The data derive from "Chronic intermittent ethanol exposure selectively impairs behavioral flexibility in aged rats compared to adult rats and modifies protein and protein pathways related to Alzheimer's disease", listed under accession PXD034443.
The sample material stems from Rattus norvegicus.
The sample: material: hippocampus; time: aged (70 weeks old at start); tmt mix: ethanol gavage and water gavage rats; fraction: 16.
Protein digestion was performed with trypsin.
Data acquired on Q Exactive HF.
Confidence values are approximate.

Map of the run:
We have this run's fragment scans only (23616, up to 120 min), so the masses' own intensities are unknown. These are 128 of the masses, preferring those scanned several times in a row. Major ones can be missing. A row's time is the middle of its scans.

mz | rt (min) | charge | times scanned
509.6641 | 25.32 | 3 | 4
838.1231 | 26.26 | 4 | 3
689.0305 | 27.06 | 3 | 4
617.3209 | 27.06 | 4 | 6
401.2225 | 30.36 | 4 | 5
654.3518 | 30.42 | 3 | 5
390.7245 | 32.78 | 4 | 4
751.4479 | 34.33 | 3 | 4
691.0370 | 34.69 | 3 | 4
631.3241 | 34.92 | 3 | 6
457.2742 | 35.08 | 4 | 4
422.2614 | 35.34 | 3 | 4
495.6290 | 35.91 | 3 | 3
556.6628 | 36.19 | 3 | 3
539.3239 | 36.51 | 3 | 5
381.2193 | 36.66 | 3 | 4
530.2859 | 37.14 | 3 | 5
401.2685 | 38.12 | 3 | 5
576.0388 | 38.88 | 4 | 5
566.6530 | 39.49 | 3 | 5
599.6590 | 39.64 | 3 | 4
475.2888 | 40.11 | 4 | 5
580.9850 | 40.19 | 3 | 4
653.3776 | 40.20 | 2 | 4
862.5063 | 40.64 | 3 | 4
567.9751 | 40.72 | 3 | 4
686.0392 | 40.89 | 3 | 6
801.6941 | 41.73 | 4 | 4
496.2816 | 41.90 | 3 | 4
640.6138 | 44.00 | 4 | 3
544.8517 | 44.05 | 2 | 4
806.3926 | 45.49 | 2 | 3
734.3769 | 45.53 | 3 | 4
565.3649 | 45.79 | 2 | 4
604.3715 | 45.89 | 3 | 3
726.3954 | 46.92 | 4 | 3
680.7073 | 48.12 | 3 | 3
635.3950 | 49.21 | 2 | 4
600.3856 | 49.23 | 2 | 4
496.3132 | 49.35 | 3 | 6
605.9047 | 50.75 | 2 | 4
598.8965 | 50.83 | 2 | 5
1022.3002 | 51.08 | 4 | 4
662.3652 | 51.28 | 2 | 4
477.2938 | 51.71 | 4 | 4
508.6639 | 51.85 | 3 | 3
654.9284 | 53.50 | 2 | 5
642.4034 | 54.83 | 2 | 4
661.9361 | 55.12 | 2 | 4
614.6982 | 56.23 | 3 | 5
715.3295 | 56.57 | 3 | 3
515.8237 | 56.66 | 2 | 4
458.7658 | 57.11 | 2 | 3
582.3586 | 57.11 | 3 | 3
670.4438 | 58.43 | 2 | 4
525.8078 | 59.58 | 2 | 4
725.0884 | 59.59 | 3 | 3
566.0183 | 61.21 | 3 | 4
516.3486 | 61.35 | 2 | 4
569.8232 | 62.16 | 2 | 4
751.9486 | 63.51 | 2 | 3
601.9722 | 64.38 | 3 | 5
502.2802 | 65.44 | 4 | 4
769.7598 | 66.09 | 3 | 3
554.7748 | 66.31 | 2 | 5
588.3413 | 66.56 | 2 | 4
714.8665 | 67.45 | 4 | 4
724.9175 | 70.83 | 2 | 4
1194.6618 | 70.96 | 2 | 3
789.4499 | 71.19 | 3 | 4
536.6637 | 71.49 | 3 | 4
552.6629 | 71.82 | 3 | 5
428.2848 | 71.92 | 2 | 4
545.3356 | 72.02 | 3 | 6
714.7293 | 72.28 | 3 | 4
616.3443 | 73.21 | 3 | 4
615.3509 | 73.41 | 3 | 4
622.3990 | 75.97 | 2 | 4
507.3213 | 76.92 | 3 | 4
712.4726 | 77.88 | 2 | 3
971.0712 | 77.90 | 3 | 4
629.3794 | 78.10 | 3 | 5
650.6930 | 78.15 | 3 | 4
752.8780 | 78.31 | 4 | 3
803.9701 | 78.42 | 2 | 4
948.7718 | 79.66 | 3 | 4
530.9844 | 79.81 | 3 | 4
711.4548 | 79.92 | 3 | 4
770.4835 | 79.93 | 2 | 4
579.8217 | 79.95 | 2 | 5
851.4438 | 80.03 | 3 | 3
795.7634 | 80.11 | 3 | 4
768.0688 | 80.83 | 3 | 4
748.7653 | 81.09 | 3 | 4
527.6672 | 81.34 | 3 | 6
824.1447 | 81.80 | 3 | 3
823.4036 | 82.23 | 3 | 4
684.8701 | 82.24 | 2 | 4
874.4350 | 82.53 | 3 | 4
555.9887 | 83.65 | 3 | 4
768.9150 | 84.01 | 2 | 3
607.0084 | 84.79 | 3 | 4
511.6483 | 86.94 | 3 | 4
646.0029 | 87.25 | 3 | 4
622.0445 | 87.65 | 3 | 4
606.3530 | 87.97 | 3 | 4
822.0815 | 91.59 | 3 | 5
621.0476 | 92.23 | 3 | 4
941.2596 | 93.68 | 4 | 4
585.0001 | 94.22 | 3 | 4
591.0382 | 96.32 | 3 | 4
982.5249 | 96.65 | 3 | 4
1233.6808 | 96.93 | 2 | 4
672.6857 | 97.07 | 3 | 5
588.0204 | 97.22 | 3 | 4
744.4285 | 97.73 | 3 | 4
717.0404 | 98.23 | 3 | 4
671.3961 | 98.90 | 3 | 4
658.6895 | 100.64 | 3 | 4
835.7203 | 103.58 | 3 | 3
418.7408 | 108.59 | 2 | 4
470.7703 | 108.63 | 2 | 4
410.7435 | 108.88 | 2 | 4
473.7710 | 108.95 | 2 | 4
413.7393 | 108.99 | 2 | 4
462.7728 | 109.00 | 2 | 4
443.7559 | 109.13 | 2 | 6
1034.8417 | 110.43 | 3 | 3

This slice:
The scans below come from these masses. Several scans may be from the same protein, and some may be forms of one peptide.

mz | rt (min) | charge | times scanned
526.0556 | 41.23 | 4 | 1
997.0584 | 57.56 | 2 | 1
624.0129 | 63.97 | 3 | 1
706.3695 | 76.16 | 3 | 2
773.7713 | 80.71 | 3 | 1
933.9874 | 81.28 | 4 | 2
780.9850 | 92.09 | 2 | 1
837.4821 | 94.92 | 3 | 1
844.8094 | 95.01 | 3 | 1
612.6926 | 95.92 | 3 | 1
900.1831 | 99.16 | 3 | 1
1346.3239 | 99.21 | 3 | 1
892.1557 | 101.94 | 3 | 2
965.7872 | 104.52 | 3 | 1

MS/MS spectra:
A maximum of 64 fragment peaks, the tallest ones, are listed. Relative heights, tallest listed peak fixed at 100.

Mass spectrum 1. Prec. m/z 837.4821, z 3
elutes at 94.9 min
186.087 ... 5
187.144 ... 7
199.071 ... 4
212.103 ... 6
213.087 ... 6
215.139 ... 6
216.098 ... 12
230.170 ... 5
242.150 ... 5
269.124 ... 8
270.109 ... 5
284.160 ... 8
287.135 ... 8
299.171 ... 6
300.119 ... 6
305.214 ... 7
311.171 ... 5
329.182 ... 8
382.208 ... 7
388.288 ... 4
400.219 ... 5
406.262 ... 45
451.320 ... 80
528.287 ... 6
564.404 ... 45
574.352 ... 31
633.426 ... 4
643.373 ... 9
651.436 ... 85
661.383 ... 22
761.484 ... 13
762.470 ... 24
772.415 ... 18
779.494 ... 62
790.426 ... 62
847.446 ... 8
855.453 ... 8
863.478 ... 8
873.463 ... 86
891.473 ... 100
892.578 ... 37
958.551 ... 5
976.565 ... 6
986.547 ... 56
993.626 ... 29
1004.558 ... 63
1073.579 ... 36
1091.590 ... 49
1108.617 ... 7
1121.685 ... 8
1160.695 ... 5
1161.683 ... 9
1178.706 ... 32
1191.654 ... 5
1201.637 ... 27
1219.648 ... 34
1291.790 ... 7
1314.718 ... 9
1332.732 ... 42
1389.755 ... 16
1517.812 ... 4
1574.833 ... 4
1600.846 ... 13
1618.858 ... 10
Matched peaks: 891.473: b6, 873.463: b6-H2O, 651.436: y3, 451.320: y1, 1004.558: b7, 790.426: b5, 779.494: y4, 986.547: b7-H2O, 1091.590: b8, 564.404: y2, 406.262: b1, 1332.732: b10, 892.578: y5, 1073.579: b8-H2O, 1219.648: b9, 1178.706: y8, 574.352: b3, 993.626: y6, 1201.637: b9-H2O, 762.470: y4-NH3, 661.383: b4, 772.415: b5-H2O, 1389.755: b11, 761.484: y4-H2O, 1600.846: b13-H2O, 216.098: SQ internal, 1618.858: b13, 643.373: b4-H2O, 1161.683: y8-NH3, 1314.718: b10-H2O, 269.124: GQT-H2O internal, 863.478: a6, 1121.685: y7, 329.182: LSQ internal, 287.135: GQT internal, 187.144: TL-CO internal, 1291.790: y9, 305.214: cleaved tag, 299.171: QLG internal, 215.139: TL internal, 976.565: a7, 242.150: QL internal, 186.087: GQ internal, 1191.654: a9, 311.171: LSQ-H2O internal, 400.219: LGQT internal, 1160.695: y8-H2O, 633.426: y3-H2O, 1517.812: b12
Hits:
1) [TMTpro]-TPASETLSQLGQTLQSLK[TMTpro] (prob. 99%)
Source protein: Neuronal pentraxin-1 (Nptx1, P47971)

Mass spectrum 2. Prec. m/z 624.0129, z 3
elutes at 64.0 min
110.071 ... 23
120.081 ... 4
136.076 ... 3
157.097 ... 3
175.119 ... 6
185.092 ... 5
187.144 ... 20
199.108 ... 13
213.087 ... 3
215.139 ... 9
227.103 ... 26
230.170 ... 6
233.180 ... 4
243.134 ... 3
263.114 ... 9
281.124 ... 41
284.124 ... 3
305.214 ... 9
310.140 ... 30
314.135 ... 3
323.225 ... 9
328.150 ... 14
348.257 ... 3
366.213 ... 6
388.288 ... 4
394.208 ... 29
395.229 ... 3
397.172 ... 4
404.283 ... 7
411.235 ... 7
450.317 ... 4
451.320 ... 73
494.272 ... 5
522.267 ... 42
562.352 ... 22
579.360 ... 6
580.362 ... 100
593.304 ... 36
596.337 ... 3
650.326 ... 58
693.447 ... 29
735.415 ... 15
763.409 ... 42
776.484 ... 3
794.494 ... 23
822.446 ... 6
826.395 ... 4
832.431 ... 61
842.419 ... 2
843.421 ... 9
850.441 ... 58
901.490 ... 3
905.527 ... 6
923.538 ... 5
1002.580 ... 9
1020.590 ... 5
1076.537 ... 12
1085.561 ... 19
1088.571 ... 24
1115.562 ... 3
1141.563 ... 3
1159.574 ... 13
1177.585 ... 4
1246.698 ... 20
Matched peaks: 580.362: y2, 451.320: y1, 832.431: b8-H2O, 650.326: b6, 850.441: b8, 522.267: b4, 763.409: b7, 281.124: b2, 593.304: b5, 310.140: PET-H2O internal, 394.208: b3, 693.447: y3, 227.103: PE internal, 110.071: imm(H), 794.494: y4, 562.352: y2-H2O, 187.144: TL-CO internal, 735.415: a7, 328.150: PET internal, 199.108: PE-CO internal, 1159.574: b11-H2O, 1076.537: b10, 305.214: cleaved tag, 263.114: b2-H2O, 1002.580: y6-H2O, 215.139: TL internal, 366.213: a3, 822.446: a8, 905.527: y5-H2O, 185.092: SP internal, 923.538: y5, 1020.590: y6, 494.272: a4, 1177.585: b11, 314.135: SPE internal, 776.484: y4-H2O, 243.134: LE internal, 157.097: SP-CO internal
Hits:
1) [Acetyl]-THLQAGLSPETLEK[TMTpro] (prob. 99%)
Source protein: Clavesin-2 (Clvs2, A6JUQ6)

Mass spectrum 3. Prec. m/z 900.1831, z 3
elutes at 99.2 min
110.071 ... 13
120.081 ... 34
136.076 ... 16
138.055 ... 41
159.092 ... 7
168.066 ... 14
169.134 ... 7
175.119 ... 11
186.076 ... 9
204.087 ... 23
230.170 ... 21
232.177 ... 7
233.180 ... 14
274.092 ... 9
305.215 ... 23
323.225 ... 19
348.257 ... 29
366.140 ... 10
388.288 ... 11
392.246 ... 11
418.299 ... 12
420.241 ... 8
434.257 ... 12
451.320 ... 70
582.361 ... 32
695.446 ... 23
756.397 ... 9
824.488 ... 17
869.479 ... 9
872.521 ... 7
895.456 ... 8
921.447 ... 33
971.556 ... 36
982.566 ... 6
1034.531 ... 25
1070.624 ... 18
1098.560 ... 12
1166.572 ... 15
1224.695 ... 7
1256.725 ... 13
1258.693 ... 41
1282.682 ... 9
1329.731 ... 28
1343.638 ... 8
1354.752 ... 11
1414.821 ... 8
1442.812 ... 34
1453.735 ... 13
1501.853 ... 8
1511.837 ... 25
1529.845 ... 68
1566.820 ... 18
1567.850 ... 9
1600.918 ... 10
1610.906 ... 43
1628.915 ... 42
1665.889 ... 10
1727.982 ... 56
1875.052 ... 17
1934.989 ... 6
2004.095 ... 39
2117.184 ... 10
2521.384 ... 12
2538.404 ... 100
Matched peaks: 451.320: y1, 1529.845: b8, 1727.982: b10, 1610.906: b9-H2O, 1628.915: b9, 1258.693: b5, 2004.095: b12, 971.556: y5, 1442.812: b7, 120.081: imm(F), 582.361: y2, 1329.731: b6, 1511.837: b8-H2O, 305.215: cleaved tag, 695.446: y3, 1070.624: y6, 1875.052: b11, 824.488: y4, 136.076: imm(Y), 1256.725: y8, 434.257: b1, 1600.918: a9, 2117.184: b13, 1501.853: a8, 1414.821: a7
Hits:
1) [TMTpro]-ENYK[TMTpro]DALSVVFEIMK[TMTpro] (prob. 99%)
Source protein: Small ribosomal subunit protein mS27 (Mrps27, D4A3E8)

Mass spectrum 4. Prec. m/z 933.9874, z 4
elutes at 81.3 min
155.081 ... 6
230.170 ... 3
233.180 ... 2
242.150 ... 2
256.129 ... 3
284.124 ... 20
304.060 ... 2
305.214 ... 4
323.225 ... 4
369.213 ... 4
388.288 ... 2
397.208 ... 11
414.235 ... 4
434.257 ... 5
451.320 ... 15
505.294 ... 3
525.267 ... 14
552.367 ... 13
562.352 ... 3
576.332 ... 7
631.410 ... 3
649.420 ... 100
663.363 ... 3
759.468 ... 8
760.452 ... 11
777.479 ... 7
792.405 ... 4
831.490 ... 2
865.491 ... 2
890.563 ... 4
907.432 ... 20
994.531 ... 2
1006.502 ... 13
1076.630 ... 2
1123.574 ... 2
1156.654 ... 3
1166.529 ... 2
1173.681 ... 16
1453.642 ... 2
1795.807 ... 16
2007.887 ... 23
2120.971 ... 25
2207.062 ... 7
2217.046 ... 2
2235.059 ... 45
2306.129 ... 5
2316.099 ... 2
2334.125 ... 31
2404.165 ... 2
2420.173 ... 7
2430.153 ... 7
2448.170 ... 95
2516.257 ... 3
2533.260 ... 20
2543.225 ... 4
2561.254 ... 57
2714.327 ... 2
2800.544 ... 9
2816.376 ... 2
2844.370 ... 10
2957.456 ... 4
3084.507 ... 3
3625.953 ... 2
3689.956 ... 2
Matched peaks: 649.420: y3, 2120.971: b17, 2007.887: b16, 907.432: b6, 284.124: PGE internal, 1173.681: y8, 1795.807: b14, 451.320: y1, 525.267: PGELQ internal, 1006.502: b7, 552.367: y2, 760.452: y4-NH3, 397.208: LPGE internal, 759.468: y4-H2O, 777.479: y4, 2430.153: b20-NH3, 576.332: b3, 155.081: PG internal, 434.257: b1, 792.405: b5, 2543.225: b21-NH3, 890.563: y5, 305.214: cleaved tag, 663.363: b4, 1156.654: y8-NH3, 505.294: b2, 3084.507: b26, 631.410: y3-H2O, 242.150: LQ internal, 2714.327: b23, 2217.046: b18-NH3, 1166.529: b8, 1453.642: b11, 1076.630: y7, 2316.099: b19-NH3
Hits:
1) [TMTpro]-EAASEDVC[Carbamidomethyl]SAEEGRPDLLVNLPGELQPTK[TMTpro] (prob. 99%)
Source protein: Ribosomal protein S6 kinase delta-1 (Rps6kc1, A0A0G2KB60)

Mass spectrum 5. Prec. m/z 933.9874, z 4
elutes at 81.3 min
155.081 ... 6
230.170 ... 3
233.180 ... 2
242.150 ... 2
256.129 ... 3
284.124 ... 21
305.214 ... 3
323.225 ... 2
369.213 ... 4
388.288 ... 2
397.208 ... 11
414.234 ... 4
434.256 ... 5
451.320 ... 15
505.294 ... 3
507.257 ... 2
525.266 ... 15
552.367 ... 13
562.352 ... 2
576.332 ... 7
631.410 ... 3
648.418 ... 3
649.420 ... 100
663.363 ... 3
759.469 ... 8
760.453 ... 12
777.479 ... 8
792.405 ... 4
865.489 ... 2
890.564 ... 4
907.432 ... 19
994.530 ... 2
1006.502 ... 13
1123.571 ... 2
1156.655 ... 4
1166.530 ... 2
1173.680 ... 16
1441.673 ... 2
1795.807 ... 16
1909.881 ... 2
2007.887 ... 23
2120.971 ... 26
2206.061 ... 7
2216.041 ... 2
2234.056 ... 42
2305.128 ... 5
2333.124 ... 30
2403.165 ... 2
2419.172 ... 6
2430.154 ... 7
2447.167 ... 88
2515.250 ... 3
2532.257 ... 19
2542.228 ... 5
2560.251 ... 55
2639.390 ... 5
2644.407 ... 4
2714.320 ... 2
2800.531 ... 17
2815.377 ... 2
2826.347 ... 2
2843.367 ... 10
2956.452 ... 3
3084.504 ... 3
Same precursor as scan 4 and at about the same time. Recurring here: that scan's b23, b26, y1, y2, y3, y4, y5 and y8.
Matched peaks: 649.420: y3, 2447.167: b20, 2560.251: b21, 2234.056: b18, 2333.124: b19, 2120.971: b17, 2007.887: b16, 284.124: PGE internal, 907.432: b6, 2532.257: a21, 1795.807: b14, 1173.680: y8, 451.320: y1, 525.266: PGELQ internal, 1006.502: b7, 552.367: y2, 760.453: y4-NH3, 397.208: LPGE internal, 2843.367: b24, 759.469: y4-H2O, 777.479: y4, 2430.154: b20-NH3, 2206.061: a18, 576.332: b3, 2419.172: a20, 155.081: PG internal, 2305.128: a19, 2542.228: b21-H2O, 434.256: b1, 1156.655: y8-NH3, 792.405: b5, 890.564: y5, 631.410: y3-H2O, 663.363: b4, 2956.452: b25, 505.294: b2, 3084.504: b26, 305.214: cleaved tag, 1166.530: b8, 2815.377: a24, 2216.041: b18-H2O, 2826.347: b24-NH3, 242.150: LQ internal, 2714.320: b23
Hits:
1) [TMTpro]-EAASEDVC[Carbamidomethyl]SAEEGRPDLLVNLPGELQPTK[TMTpro] (prob. 99%)
Source protein: Ribosomal protein S6 kinase delta-1 (Rps6kc1, A0A0G2KB60)

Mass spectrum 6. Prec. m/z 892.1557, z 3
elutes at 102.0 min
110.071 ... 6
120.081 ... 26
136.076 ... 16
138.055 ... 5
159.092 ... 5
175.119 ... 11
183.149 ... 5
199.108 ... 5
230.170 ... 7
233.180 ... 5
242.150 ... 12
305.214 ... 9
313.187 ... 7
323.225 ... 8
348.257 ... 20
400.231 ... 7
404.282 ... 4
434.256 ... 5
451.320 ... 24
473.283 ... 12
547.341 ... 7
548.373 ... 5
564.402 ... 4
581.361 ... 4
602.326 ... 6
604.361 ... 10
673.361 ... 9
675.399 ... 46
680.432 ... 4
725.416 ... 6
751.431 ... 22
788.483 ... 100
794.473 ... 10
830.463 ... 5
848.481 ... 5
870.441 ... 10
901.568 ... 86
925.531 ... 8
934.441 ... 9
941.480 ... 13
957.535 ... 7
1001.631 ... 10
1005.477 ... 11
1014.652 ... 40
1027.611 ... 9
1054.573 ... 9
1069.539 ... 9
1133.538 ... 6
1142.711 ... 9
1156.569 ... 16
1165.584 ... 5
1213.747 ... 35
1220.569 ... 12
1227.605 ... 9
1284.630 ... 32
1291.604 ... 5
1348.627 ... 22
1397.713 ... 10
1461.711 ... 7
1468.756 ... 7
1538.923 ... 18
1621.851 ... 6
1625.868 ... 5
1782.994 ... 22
Matched peaks: 788.483: b4, 901.568: b5, 675.399: b3, 1014.652: b6, 1213.747: b8, 1284.630: y13-CH4SO, 1348.627: y13, 1156.569: y11-CH4SO, 941.480: y9-CH4SO, 1220.569: y11, 473.283: y4, 242.150: LQ internal, 1005.477: y9, 175.119: y1, 1397.713: y14-CH4SO, 870.441: y8-CH4SO, 934.441: y8, 1227.605: y12-CH4SO, 305.214: cleaved tag, 1142.711: b7, 673.361: y6, 1069.539: y10-CH4SO, 1468.756: y15-CH4SO, 1461.711: y14, 313.187: LQA internal, 547.341: b2, 1133.538: y10, 602.326: y5, 1291.604: y12, 434.256: b1
Hits:
1) [TMTpro]-ELQLILQALGASQANM[Oxidation]AEGQLR (prob. 99%)
Source protein: Glutamyl-tRNA(Gln) amidotransferase subunit B, mitochondrial (Gatb, A6J5Y1)

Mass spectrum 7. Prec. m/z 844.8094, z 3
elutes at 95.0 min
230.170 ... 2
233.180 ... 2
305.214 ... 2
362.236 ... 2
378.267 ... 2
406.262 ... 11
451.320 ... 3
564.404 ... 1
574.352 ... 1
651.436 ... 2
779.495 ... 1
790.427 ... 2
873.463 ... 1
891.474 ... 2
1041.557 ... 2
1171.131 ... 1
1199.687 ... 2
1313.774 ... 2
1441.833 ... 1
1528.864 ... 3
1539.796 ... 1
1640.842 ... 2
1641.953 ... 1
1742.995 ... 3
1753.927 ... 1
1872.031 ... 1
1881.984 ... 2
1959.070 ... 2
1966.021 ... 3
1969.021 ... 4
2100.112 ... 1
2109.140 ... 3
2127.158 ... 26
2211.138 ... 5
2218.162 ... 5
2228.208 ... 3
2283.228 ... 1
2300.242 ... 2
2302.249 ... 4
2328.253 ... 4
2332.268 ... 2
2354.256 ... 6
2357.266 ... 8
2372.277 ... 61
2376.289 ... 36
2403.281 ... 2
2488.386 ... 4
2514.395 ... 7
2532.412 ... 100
Matched peaks: -
Hits: no confident match

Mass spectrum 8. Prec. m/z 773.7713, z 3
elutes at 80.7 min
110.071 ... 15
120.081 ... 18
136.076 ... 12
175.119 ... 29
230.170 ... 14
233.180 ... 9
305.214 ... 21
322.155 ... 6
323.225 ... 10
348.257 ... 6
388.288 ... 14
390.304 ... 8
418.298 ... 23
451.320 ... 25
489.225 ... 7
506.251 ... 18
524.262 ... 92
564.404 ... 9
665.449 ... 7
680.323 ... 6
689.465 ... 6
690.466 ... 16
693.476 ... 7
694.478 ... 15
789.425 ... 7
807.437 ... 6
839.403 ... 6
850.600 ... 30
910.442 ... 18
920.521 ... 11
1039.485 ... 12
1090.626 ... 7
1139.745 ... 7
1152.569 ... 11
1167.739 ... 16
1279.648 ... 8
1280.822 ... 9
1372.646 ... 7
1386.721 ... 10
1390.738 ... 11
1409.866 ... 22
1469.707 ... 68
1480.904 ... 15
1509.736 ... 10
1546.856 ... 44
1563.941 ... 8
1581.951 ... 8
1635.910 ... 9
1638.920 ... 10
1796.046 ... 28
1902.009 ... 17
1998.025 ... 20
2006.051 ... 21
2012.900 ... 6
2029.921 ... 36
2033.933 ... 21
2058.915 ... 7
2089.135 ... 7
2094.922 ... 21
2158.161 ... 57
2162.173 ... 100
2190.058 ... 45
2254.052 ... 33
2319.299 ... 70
Matched peaks: 524.262: y3, 2319.299: prec, 1469.707: y12, 850.600: b2, 175.119: y1, 1796.046: b11, 418.298: b1, 1409.866: b7, 305.214: cleaved tag, 120.081: imm(F), 910.442: y7, 506.251: y3-H2O, 1902.009: y13, 1167.739: b5, 1480.904: b8, 1039.485: y8, 136.076: imm(Y), 1152.569: y9, 1280.822: b6, 390.304: a1, 1581.951: b9, 1563.941: b9-H2O, 1139.745: a5, 1372.646: y11, 839.403: y6
Hits:
1) [TMTpro]-LK[TMTpro]PGYLEATVDW[Oxidation]FR (prob. 75%)
Source protein: inorganic diphosphatase (Ppa1, Q499R7), if the peptide is right

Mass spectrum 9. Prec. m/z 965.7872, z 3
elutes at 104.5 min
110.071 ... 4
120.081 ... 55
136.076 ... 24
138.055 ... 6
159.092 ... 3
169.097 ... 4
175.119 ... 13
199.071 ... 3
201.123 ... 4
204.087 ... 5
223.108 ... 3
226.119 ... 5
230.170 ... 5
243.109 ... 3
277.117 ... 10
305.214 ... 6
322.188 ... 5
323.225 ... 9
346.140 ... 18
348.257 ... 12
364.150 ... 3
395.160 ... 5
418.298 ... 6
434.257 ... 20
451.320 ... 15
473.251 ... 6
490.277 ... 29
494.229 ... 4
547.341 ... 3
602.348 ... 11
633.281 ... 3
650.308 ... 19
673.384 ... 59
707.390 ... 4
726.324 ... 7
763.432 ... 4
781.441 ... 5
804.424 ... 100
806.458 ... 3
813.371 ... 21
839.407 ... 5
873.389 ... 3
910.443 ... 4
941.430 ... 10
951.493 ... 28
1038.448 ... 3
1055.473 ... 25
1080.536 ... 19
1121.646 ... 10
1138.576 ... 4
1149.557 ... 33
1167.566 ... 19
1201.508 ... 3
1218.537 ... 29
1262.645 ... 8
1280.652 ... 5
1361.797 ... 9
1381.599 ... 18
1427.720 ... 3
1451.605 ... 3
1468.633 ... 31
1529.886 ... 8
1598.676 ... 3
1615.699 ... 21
Matched peaks: 804.424: b5, 673.384: b4, 120.081: imm(F), 1149.557: b8-H2O, 1468.633: y11, 1218.537: y9, 490.277: y4, 951.493: b6, 1055.473: y8, 136.076: imm(Y), 1615.699: y12, 813.371: y6, 434.257: b1, 1080.536: b7, 650.308: y5, 1167.566: b8, 1381.599: y10, 346.140: FES-H2O internal, 175.119: y1, 602.348: b3, 941.430: y7, 277.117: FE internal, 1262.645: b9-H2O, 473.251: y4-NH3, 305.214: cleaved tag, 1280.652: b9, 322.188: y2, 169.097: PA internal, 201.123: SL internal, 1598.676: y12-NH3, 1038.448: y8-NH3, 633.281: y5-NH3, 364.150: FES internal, 1201.508: y9-NH3, 1427.720: b10, 243.109: NQ internal, 1451.605: y11-NH3
Hits:
1) [TMTpro]-EPAAMFESLFSYYNQYC[Carbamidomethyl]PAFR (prob. 99%)
Source protein: Galactose-3-O-sulfotransferase 3 (Gal3st3, F7F952)

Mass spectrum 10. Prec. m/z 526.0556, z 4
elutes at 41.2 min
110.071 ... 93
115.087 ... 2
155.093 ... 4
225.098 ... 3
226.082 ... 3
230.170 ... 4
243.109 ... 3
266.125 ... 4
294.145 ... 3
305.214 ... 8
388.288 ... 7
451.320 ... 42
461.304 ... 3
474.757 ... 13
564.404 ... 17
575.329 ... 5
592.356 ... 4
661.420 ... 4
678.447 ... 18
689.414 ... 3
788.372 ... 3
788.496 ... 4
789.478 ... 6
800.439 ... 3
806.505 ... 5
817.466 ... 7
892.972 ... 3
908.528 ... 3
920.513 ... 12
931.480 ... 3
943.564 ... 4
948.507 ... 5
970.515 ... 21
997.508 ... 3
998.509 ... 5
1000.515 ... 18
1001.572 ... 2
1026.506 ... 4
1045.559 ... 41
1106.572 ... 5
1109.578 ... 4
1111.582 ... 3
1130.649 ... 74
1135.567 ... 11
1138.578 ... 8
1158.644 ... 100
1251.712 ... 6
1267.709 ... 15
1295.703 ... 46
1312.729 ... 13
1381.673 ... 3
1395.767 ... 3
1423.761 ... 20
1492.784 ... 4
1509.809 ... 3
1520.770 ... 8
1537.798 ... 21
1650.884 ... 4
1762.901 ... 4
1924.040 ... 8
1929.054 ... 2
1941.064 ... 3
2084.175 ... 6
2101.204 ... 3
Matched peaks: 1158.644: b7, 110.071: imm(H), 1130.649: a7, 1295.703: b8, 451.320: y1, 1045.559: b6, 1537.798: b10, 1423.761: b9, 678.447: y3, 564.404: y2, 1267.709: y8-NH3, 474.757: b5++, 920.513: a5, 305.214: cleaved tag, 1520.770: b10-NH3, 817.466: b4, 789.478: y4-NH3, 575.329: b2-NH3, 948.507: b5, 806.505: y4, 1650.884: b11, 266.125: HQ internal, 943.564: y5, 788.496: y4-H2O, 661.420: a3, 592.356: b2, 800.439: b4-NH3, 1509.809: a10, 2101.204: prec, 1395.767: y9-NH3, 689.414: b3, 243.109: QN internal, 931.480: b5-NH3
Hits:
1) [TMTpro]-MRPQMPIHQNLK[TMTpro] (prob. 99%)
Source protein: phosphatidylinositol-3,5-bisphosphate 3-phosphatase (Mtmr1, A0A8I5Y1D5)

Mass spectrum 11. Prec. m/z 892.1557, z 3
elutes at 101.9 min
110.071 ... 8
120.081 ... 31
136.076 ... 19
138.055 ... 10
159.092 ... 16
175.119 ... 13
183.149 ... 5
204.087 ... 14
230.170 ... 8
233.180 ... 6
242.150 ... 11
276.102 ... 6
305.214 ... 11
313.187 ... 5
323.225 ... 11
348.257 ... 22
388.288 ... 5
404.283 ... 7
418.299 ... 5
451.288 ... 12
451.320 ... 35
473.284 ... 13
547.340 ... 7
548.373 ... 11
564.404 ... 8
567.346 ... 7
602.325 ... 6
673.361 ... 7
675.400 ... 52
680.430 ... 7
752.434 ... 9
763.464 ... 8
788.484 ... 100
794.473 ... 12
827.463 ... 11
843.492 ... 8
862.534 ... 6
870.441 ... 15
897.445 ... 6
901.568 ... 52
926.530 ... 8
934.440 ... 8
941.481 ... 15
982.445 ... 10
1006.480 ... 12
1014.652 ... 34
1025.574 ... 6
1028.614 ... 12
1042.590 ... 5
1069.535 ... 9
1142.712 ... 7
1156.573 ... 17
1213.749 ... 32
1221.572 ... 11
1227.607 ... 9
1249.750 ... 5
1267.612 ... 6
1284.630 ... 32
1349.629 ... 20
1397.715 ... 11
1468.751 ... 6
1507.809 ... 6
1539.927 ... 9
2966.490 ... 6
Same precursor as scan 6 and at about the same time. Shared peaks include that scan's b6, b7, b8, y1, y4, y5, y6 and y8.
Matched peaks: 788.484: b4, 675.400: b3, 901.568: b5, 1014.652: b6, 1213.749: b8, 1284.630: y13-CH4SO, 1156.573: y11-CH4SO, 870.441: y8-CH4SO, 941.481: y9-CH4SO, 175.119: y1, 473.284: y4, 305.214: cleaved tag, 1397.715: y14-CH4SO, 242.150: ALG internal, 1227.607: y12-CH4SO, 1069.535: y10-CH4SO, 934.440: y8, 1142.712: b7, 673.361: y6, 547.340: b2, 1468.751: y15-CH4SO, 602.325: y5, 313.187: LQA internal
Hits:
1) [TMTpro]-ELQLILQALGASQANM[Oxidation]AEGQLR (prob. 98%)
Source protein: Glutamyl-tRNA(Gln) amidotransferase subunit B, mitochondrial (Gatb, A6J5Y1)

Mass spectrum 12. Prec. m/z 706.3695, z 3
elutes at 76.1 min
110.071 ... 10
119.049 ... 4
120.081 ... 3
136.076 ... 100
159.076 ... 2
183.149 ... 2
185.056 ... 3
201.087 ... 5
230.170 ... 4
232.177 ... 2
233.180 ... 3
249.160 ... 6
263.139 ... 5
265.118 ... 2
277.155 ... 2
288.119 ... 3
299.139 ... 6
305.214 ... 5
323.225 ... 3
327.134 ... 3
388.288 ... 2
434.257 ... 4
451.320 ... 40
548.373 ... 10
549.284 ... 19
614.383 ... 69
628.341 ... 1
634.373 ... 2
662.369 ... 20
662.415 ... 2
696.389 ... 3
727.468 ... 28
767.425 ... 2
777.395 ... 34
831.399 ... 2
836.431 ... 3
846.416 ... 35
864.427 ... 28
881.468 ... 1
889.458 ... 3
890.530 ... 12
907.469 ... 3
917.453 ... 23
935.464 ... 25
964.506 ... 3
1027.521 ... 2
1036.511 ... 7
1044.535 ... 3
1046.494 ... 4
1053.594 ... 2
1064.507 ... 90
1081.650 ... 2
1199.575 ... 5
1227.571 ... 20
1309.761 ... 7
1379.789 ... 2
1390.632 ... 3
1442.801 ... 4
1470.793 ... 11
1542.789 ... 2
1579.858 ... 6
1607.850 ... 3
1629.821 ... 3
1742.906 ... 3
Matched peaks: 136.076: imm(Y), 1064.507: b7, 614.383: y2, 451.320: y1, 846.416: b5-H2O, 777.395: b4, 727.468: y3, 864.427: b5, 935.464: b6, 917.453: b6-H2O, 1227.571: b8, 662.369: b3, 549.284: b2, 890.530: y4, 1036.511: a7, 299.139: YY-CO internal, 249.160: YL-CO internal, 201.087: AE internal, 305.214: cleaved tag, 1199.575: a8, 1046.494: b7-H2O, 434.257: b1, 907.469: a6, 327.134: YY internal, 836.431: a5, 288.119: SAE internal, 1390.632: b9, 1053.594: y5, 159.076: SA internal, 634.373: a3, 277.155: YL internal
Hits:
1) [TMTpro]-EDIDSAEYYLYK[TMTpro] (prob. 99%)
Source protein: Small ribosomal subunit protein mS27 (Mrps27, D4A3E8)

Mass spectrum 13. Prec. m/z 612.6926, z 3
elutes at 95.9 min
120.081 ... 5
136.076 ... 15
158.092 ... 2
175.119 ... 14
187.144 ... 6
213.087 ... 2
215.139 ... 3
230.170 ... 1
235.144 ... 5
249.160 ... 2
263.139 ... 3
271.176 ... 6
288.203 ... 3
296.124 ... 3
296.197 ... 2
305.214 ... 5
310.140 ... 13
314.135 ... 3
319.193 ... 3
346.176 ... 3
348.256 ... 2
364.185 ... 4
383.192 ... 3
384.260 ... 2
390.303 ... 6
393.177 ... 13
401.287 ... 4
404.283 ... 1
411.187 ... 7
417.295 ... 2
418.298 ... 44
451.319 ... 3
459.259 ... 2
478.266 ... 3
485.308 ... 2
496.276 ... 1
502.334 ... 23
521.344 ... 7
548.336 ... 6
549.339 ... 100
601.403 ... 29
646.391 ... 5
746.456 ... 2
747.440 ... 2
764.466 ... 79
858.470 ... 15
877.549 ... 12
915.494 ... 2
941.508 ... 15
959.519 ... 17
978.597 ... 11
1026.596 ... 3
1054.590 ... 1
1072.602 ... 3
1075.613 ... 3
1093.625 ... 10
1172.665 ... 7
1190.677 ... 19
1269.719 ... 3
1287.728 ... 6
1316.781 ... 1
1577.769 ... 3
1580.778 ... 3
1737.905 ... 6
Matched peaks: 549.339: b2, 764.466: y6, 418.298: b1, 601.403: y5, 502.334: y4, 1190.677: y10, 959.519: b6, 858.470: b5, 941.508: b6-H2O, 136.076: imm(Y), 175.119: y1, 310.140: PPD internal, 877.549: y7, 978.597: y8, 1093.625: y9, 521.344: a2, 411.187: PPDT internal, 1172.665: y10-H2O, 1287.728: y11, 390.303: a1, 187.144: TI-CO internal, 271.176: y2-NH3, 235.144: YV-CO internal, 646.391: b3, 305.214: cleaved tag, 401.287: y3, 364.185: YVT internal, 288.203: y2, 296.124: PDT-H2O internal, 1269.719: y11-H2O, 1072.602: b7, 215.139: TI internal, 263.139: YV internal, 314.135: PDT internal, 346.176: YVT-H2O internal, 1075.613: y9-H2O, 213.087: PD internal, 485.308: y4-NH3, 747.440: y6-NH3, 158.092: y1-NH3, 746.456: y6-H2O, 384.260: y3-NH3, 1054.590: b7-H2O
Hits:
1) [TMTpro]-LMPPDTIYVTILR (prob. 99%)
Source protein: Galactose-3-O-sulfotransferase 3 (Gal3st3, F7F952)

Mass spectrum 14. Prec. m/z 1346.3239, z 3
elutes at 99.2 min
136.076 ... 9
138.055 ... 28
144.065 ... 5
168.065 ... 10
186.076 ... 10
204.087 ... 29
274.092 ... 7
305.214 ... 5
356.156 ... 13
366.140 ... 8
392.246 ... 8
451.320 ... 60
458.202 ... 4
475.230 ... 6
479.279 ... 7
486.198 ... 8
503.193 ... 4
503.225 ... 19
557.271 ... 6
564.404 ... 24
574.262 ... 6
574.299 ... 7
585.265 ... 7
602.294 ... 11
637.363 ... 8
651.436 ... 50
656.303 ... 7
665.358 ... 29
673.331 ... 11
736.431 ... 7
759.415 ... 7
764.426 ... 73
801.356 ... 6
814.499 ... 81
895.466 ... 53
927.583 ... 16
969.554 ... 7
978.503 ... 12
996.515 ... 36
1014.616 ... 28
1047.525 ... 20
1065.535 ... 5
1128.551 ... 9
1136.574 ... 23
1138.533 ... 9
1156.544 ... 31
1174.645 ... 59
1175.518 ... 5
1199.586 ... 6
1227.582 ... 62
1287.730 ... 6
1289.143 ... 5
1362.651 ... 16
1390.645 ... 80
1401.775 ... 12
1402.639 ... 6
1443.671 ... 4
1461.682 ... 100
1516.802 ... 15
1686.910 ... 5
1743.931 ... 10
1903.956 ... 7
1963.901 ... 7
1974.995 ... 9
Matched peaks: 1461.682: b10, 814.499: y4, 1390.645: b9, 764.426: b4, 1227.582: b8, 451.320: y1, 1174.645: y7, 895.466: b5, 651.436: y3, 996.515: b6, 1156.544: b7, 665.358: b3, 1014.616: y6, 564.404: y2, 503.225: PSGNF internal, 1362.651: a9, 927.583: y5, 1516.802: y10, 356.156: PSGN internal, 978.503: b6-H2O, 1401.775: y9, 602.294: PSGNFV internal, 1743.931: y13, 1974.995: y15, 1138.533: b7-H2O, 136.076: imm(Y), 1128.551: a7, 637.363: a3, 392.246: b1, 1963.901: b15, 1903.956: y14, 479.279: b2, 736.431: a4, 1287.730: y8, 1199.586: a8, 1686.910: y12, 305.214: cleaved tag, 503.193: DNIC[Carbamidomethyl] internal, 1443.671: b10-H2O
Hits:
1) [TMTpro]-SSWVMTC[Carbamidomethyl]AYAPSGNFVAC[Carbamidomethyl]GGLDNIC[Carbamidomethyl]SIYSLK[TMTpro] (prob. 99%)
Source protein: Guanine nucleotide-binding protein G(I)/G(S)/G(T) subunit beta-2 (Gnb2, P54313)

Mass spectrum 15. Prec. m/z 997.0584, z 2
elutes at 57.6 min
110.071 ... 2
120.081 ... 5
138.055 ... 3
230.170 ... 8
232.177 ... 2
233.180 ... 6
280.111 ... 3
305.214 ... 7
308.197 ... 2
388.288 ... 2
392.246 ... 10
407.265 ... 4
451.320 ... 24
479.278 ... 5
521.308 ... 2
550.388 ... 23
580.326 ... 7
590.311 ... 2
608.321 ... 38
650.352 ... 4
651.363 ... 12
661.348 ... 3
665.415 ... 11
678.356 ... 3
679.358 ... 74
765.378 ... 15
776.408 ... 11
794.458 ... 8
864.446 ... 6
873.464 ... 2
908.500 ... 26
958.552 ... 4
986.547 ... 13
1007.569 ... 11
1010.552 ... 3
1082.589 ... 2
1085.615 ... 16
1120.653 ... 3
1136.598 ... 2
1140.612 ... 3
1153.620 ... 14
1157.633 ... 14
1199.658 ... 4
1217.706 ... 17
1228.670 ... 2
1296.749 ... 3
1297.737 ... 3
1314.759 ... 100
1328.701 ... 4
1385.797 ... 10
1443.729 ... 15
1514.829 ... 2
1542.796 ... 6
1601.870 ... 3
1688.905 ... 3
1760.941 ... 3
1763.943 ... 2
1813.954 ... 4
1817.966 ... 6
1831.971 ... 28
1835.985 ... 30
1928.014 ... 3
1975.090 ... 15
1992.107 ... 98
Matched peaks: 1314.759: y9, 679.358: b4, 608.321: b3, 908.500: y5, 451.320: y1, 550.388: y2, 1217.706: y8, 1085.615: b8, 1443.729: b11, 986.547: b7, 651.363: a4, 1007.569: y6, 665.415: y3, 776.408: b5, 1385.797: y10, 392.246: b1, 794.458: y4, 580.326: a3, 305.214: cleaved tag, 1542.796: b12, 479.278: b2, 958.552: a7, 407.265: PPLV internal, 650.352: PPLVNE internal, 1199.658: b9, 1328.701: b10, 1601.870: y12, 1297.737: y9-NH3, 1120.653: y7, 1296.749: y9-H2O, 661.348: b4-H2O, 308.197: PPL internal, 590.311: b3-H2O, 521.308: PPLVN internal, 873.464: b6, 1514.829: y11
Hits:
1) [TMTpro]-SSEAPPLVNEDVK[TMTpro] (prob. 99%)
Source protein: Dolichyl-diphosphooligosaccharide--protein glycosyltransferase subunit 1 (Rpn1, P07153)

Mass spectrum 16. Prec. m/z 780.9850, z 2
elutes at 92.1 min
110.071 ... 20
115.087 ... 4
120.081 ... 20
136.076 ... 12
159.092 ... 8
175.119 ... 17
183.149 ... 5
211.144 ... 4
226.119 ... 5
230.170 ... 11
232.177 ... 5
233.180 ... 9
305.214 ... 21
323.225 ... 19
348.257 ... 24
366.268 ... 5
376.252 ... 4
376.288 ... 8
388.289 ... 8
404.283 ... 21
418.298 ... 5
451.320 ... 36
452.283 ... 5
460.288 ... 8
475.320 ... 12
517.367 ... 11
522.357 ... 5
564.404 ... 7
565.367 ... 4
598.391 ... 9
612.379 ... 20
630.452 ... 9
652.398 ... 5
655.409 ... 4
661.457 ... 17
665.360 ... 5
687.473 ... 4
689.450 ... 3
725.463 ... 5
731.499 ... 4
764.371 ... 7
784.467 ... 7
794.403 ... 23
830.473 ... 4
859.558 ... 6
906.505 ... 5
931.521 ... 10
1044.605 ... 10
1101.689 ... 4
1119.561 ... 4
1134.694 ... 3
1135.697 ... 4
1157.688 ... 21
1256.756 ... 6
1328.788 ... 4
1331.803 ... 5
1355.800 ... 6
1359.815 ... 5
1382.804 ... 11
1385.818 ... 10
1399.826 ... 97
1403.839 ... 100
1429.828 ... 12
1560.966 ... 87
Matched peaks: 1560.966: prec, 1157.688: y10, 305.214: cleaved tag, 404.283: b1, 175.119: y1, 517.367: b2, 1044.605: y9, 931.521: y8, 630.452: b3, 376.288: a1, 460.288: y4, 859.558: b5, 830.473: y7, 731.499: b4, 1101.689: b7
Hits:
1) [TMTpro]-VLITQLETALR (prob. 99%)
Source protein: RING-type E3 ubiquitin transferase (Dzip3, A0A8I6ABW2)

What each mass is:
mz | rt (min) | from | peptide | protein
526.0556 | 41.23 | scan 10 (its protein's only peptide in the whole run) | [TMTpro]-MRPQMPIHQNLK[TMTpro] | Mtmr1 (rests on one peptide)
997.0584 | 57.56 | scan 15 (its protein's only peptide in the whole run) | [TMTpro]-SSEAPPLVNEDVK[TMTpro] | Rpn1 (rests on one peptide)
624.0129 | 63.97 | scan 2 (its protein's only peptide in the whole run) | [Acetyl]-THLQAGLSPETLEK[TMTpro] | Clvs2 (rests on one peptide)
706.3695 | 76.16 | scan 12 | [TMTpro]-EDIDSAEYYLYK[TMTpro] | Mrps27
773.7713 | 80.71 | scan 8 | [TMTpro]-LK[TMTpro]PGYLEATVDW[Oxidation]FR (uncertain) | Ppa1, if the peptide is right
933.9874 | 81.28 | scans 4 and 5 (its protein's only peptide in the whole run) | [TMTpro]-EAASEDVC[Carbamidomethyl]SAEEGRPDLLVNLPGELQPTK[TMTpro] | Rps6kc1 (rests on one peptide)
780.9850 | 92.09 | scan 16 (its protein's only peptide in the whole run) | [TMTpro]-VLITQLETALR | Dzip3 (rests on one peptide)
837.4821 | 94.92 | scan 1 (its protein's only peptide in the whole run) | [TMTpro]-TPASETLSQLGQTLQSLK[TMTpro] | Nptx1 (rests on one peptide)
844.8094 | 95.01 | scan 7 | unknown | -
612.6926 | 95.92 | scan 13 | [TMTpro]-LMPPDTIYVTILR | Gal3st3
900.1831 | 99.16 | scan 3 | [TMTpro]-ENYK[TMTpro]DALSVVFEIMK[TMTpro] | Mrps27
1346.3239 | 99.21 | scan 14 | [TMTpro]-SSWVMTC[Carbamidomethyl]AYAPSGNFVAC[Carbamidomethyl]GGLDNIC[Carbamidomethyl]SIYSLK[TMTpro] | Gnb2
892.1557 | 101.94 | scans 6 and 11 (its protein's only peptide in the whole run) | [TMTpro]-ELQLILQALGASQANM[Oxidation]AEGQLR | Gatb (rests on one peptide)
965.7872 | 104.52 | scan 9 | [TMTpro]-EPAAMFESLFSYYNQYC[Carbamidomethyl]PAFR | Gal3st3

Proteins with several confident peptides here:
- Scans 3 and 12: 2 peptides of Small ribosomal subunit protein mS27 (Mrps27, D4A3E8). These scans cover residues 83-94 and 155-169 of its 415 residues.
- Scans 9 and 13: 2 peptides of Galactose-3-O-sulfotransferase 3 (Gal3st3, F7F952). These scans cover residues 140-173 of its 432 residues.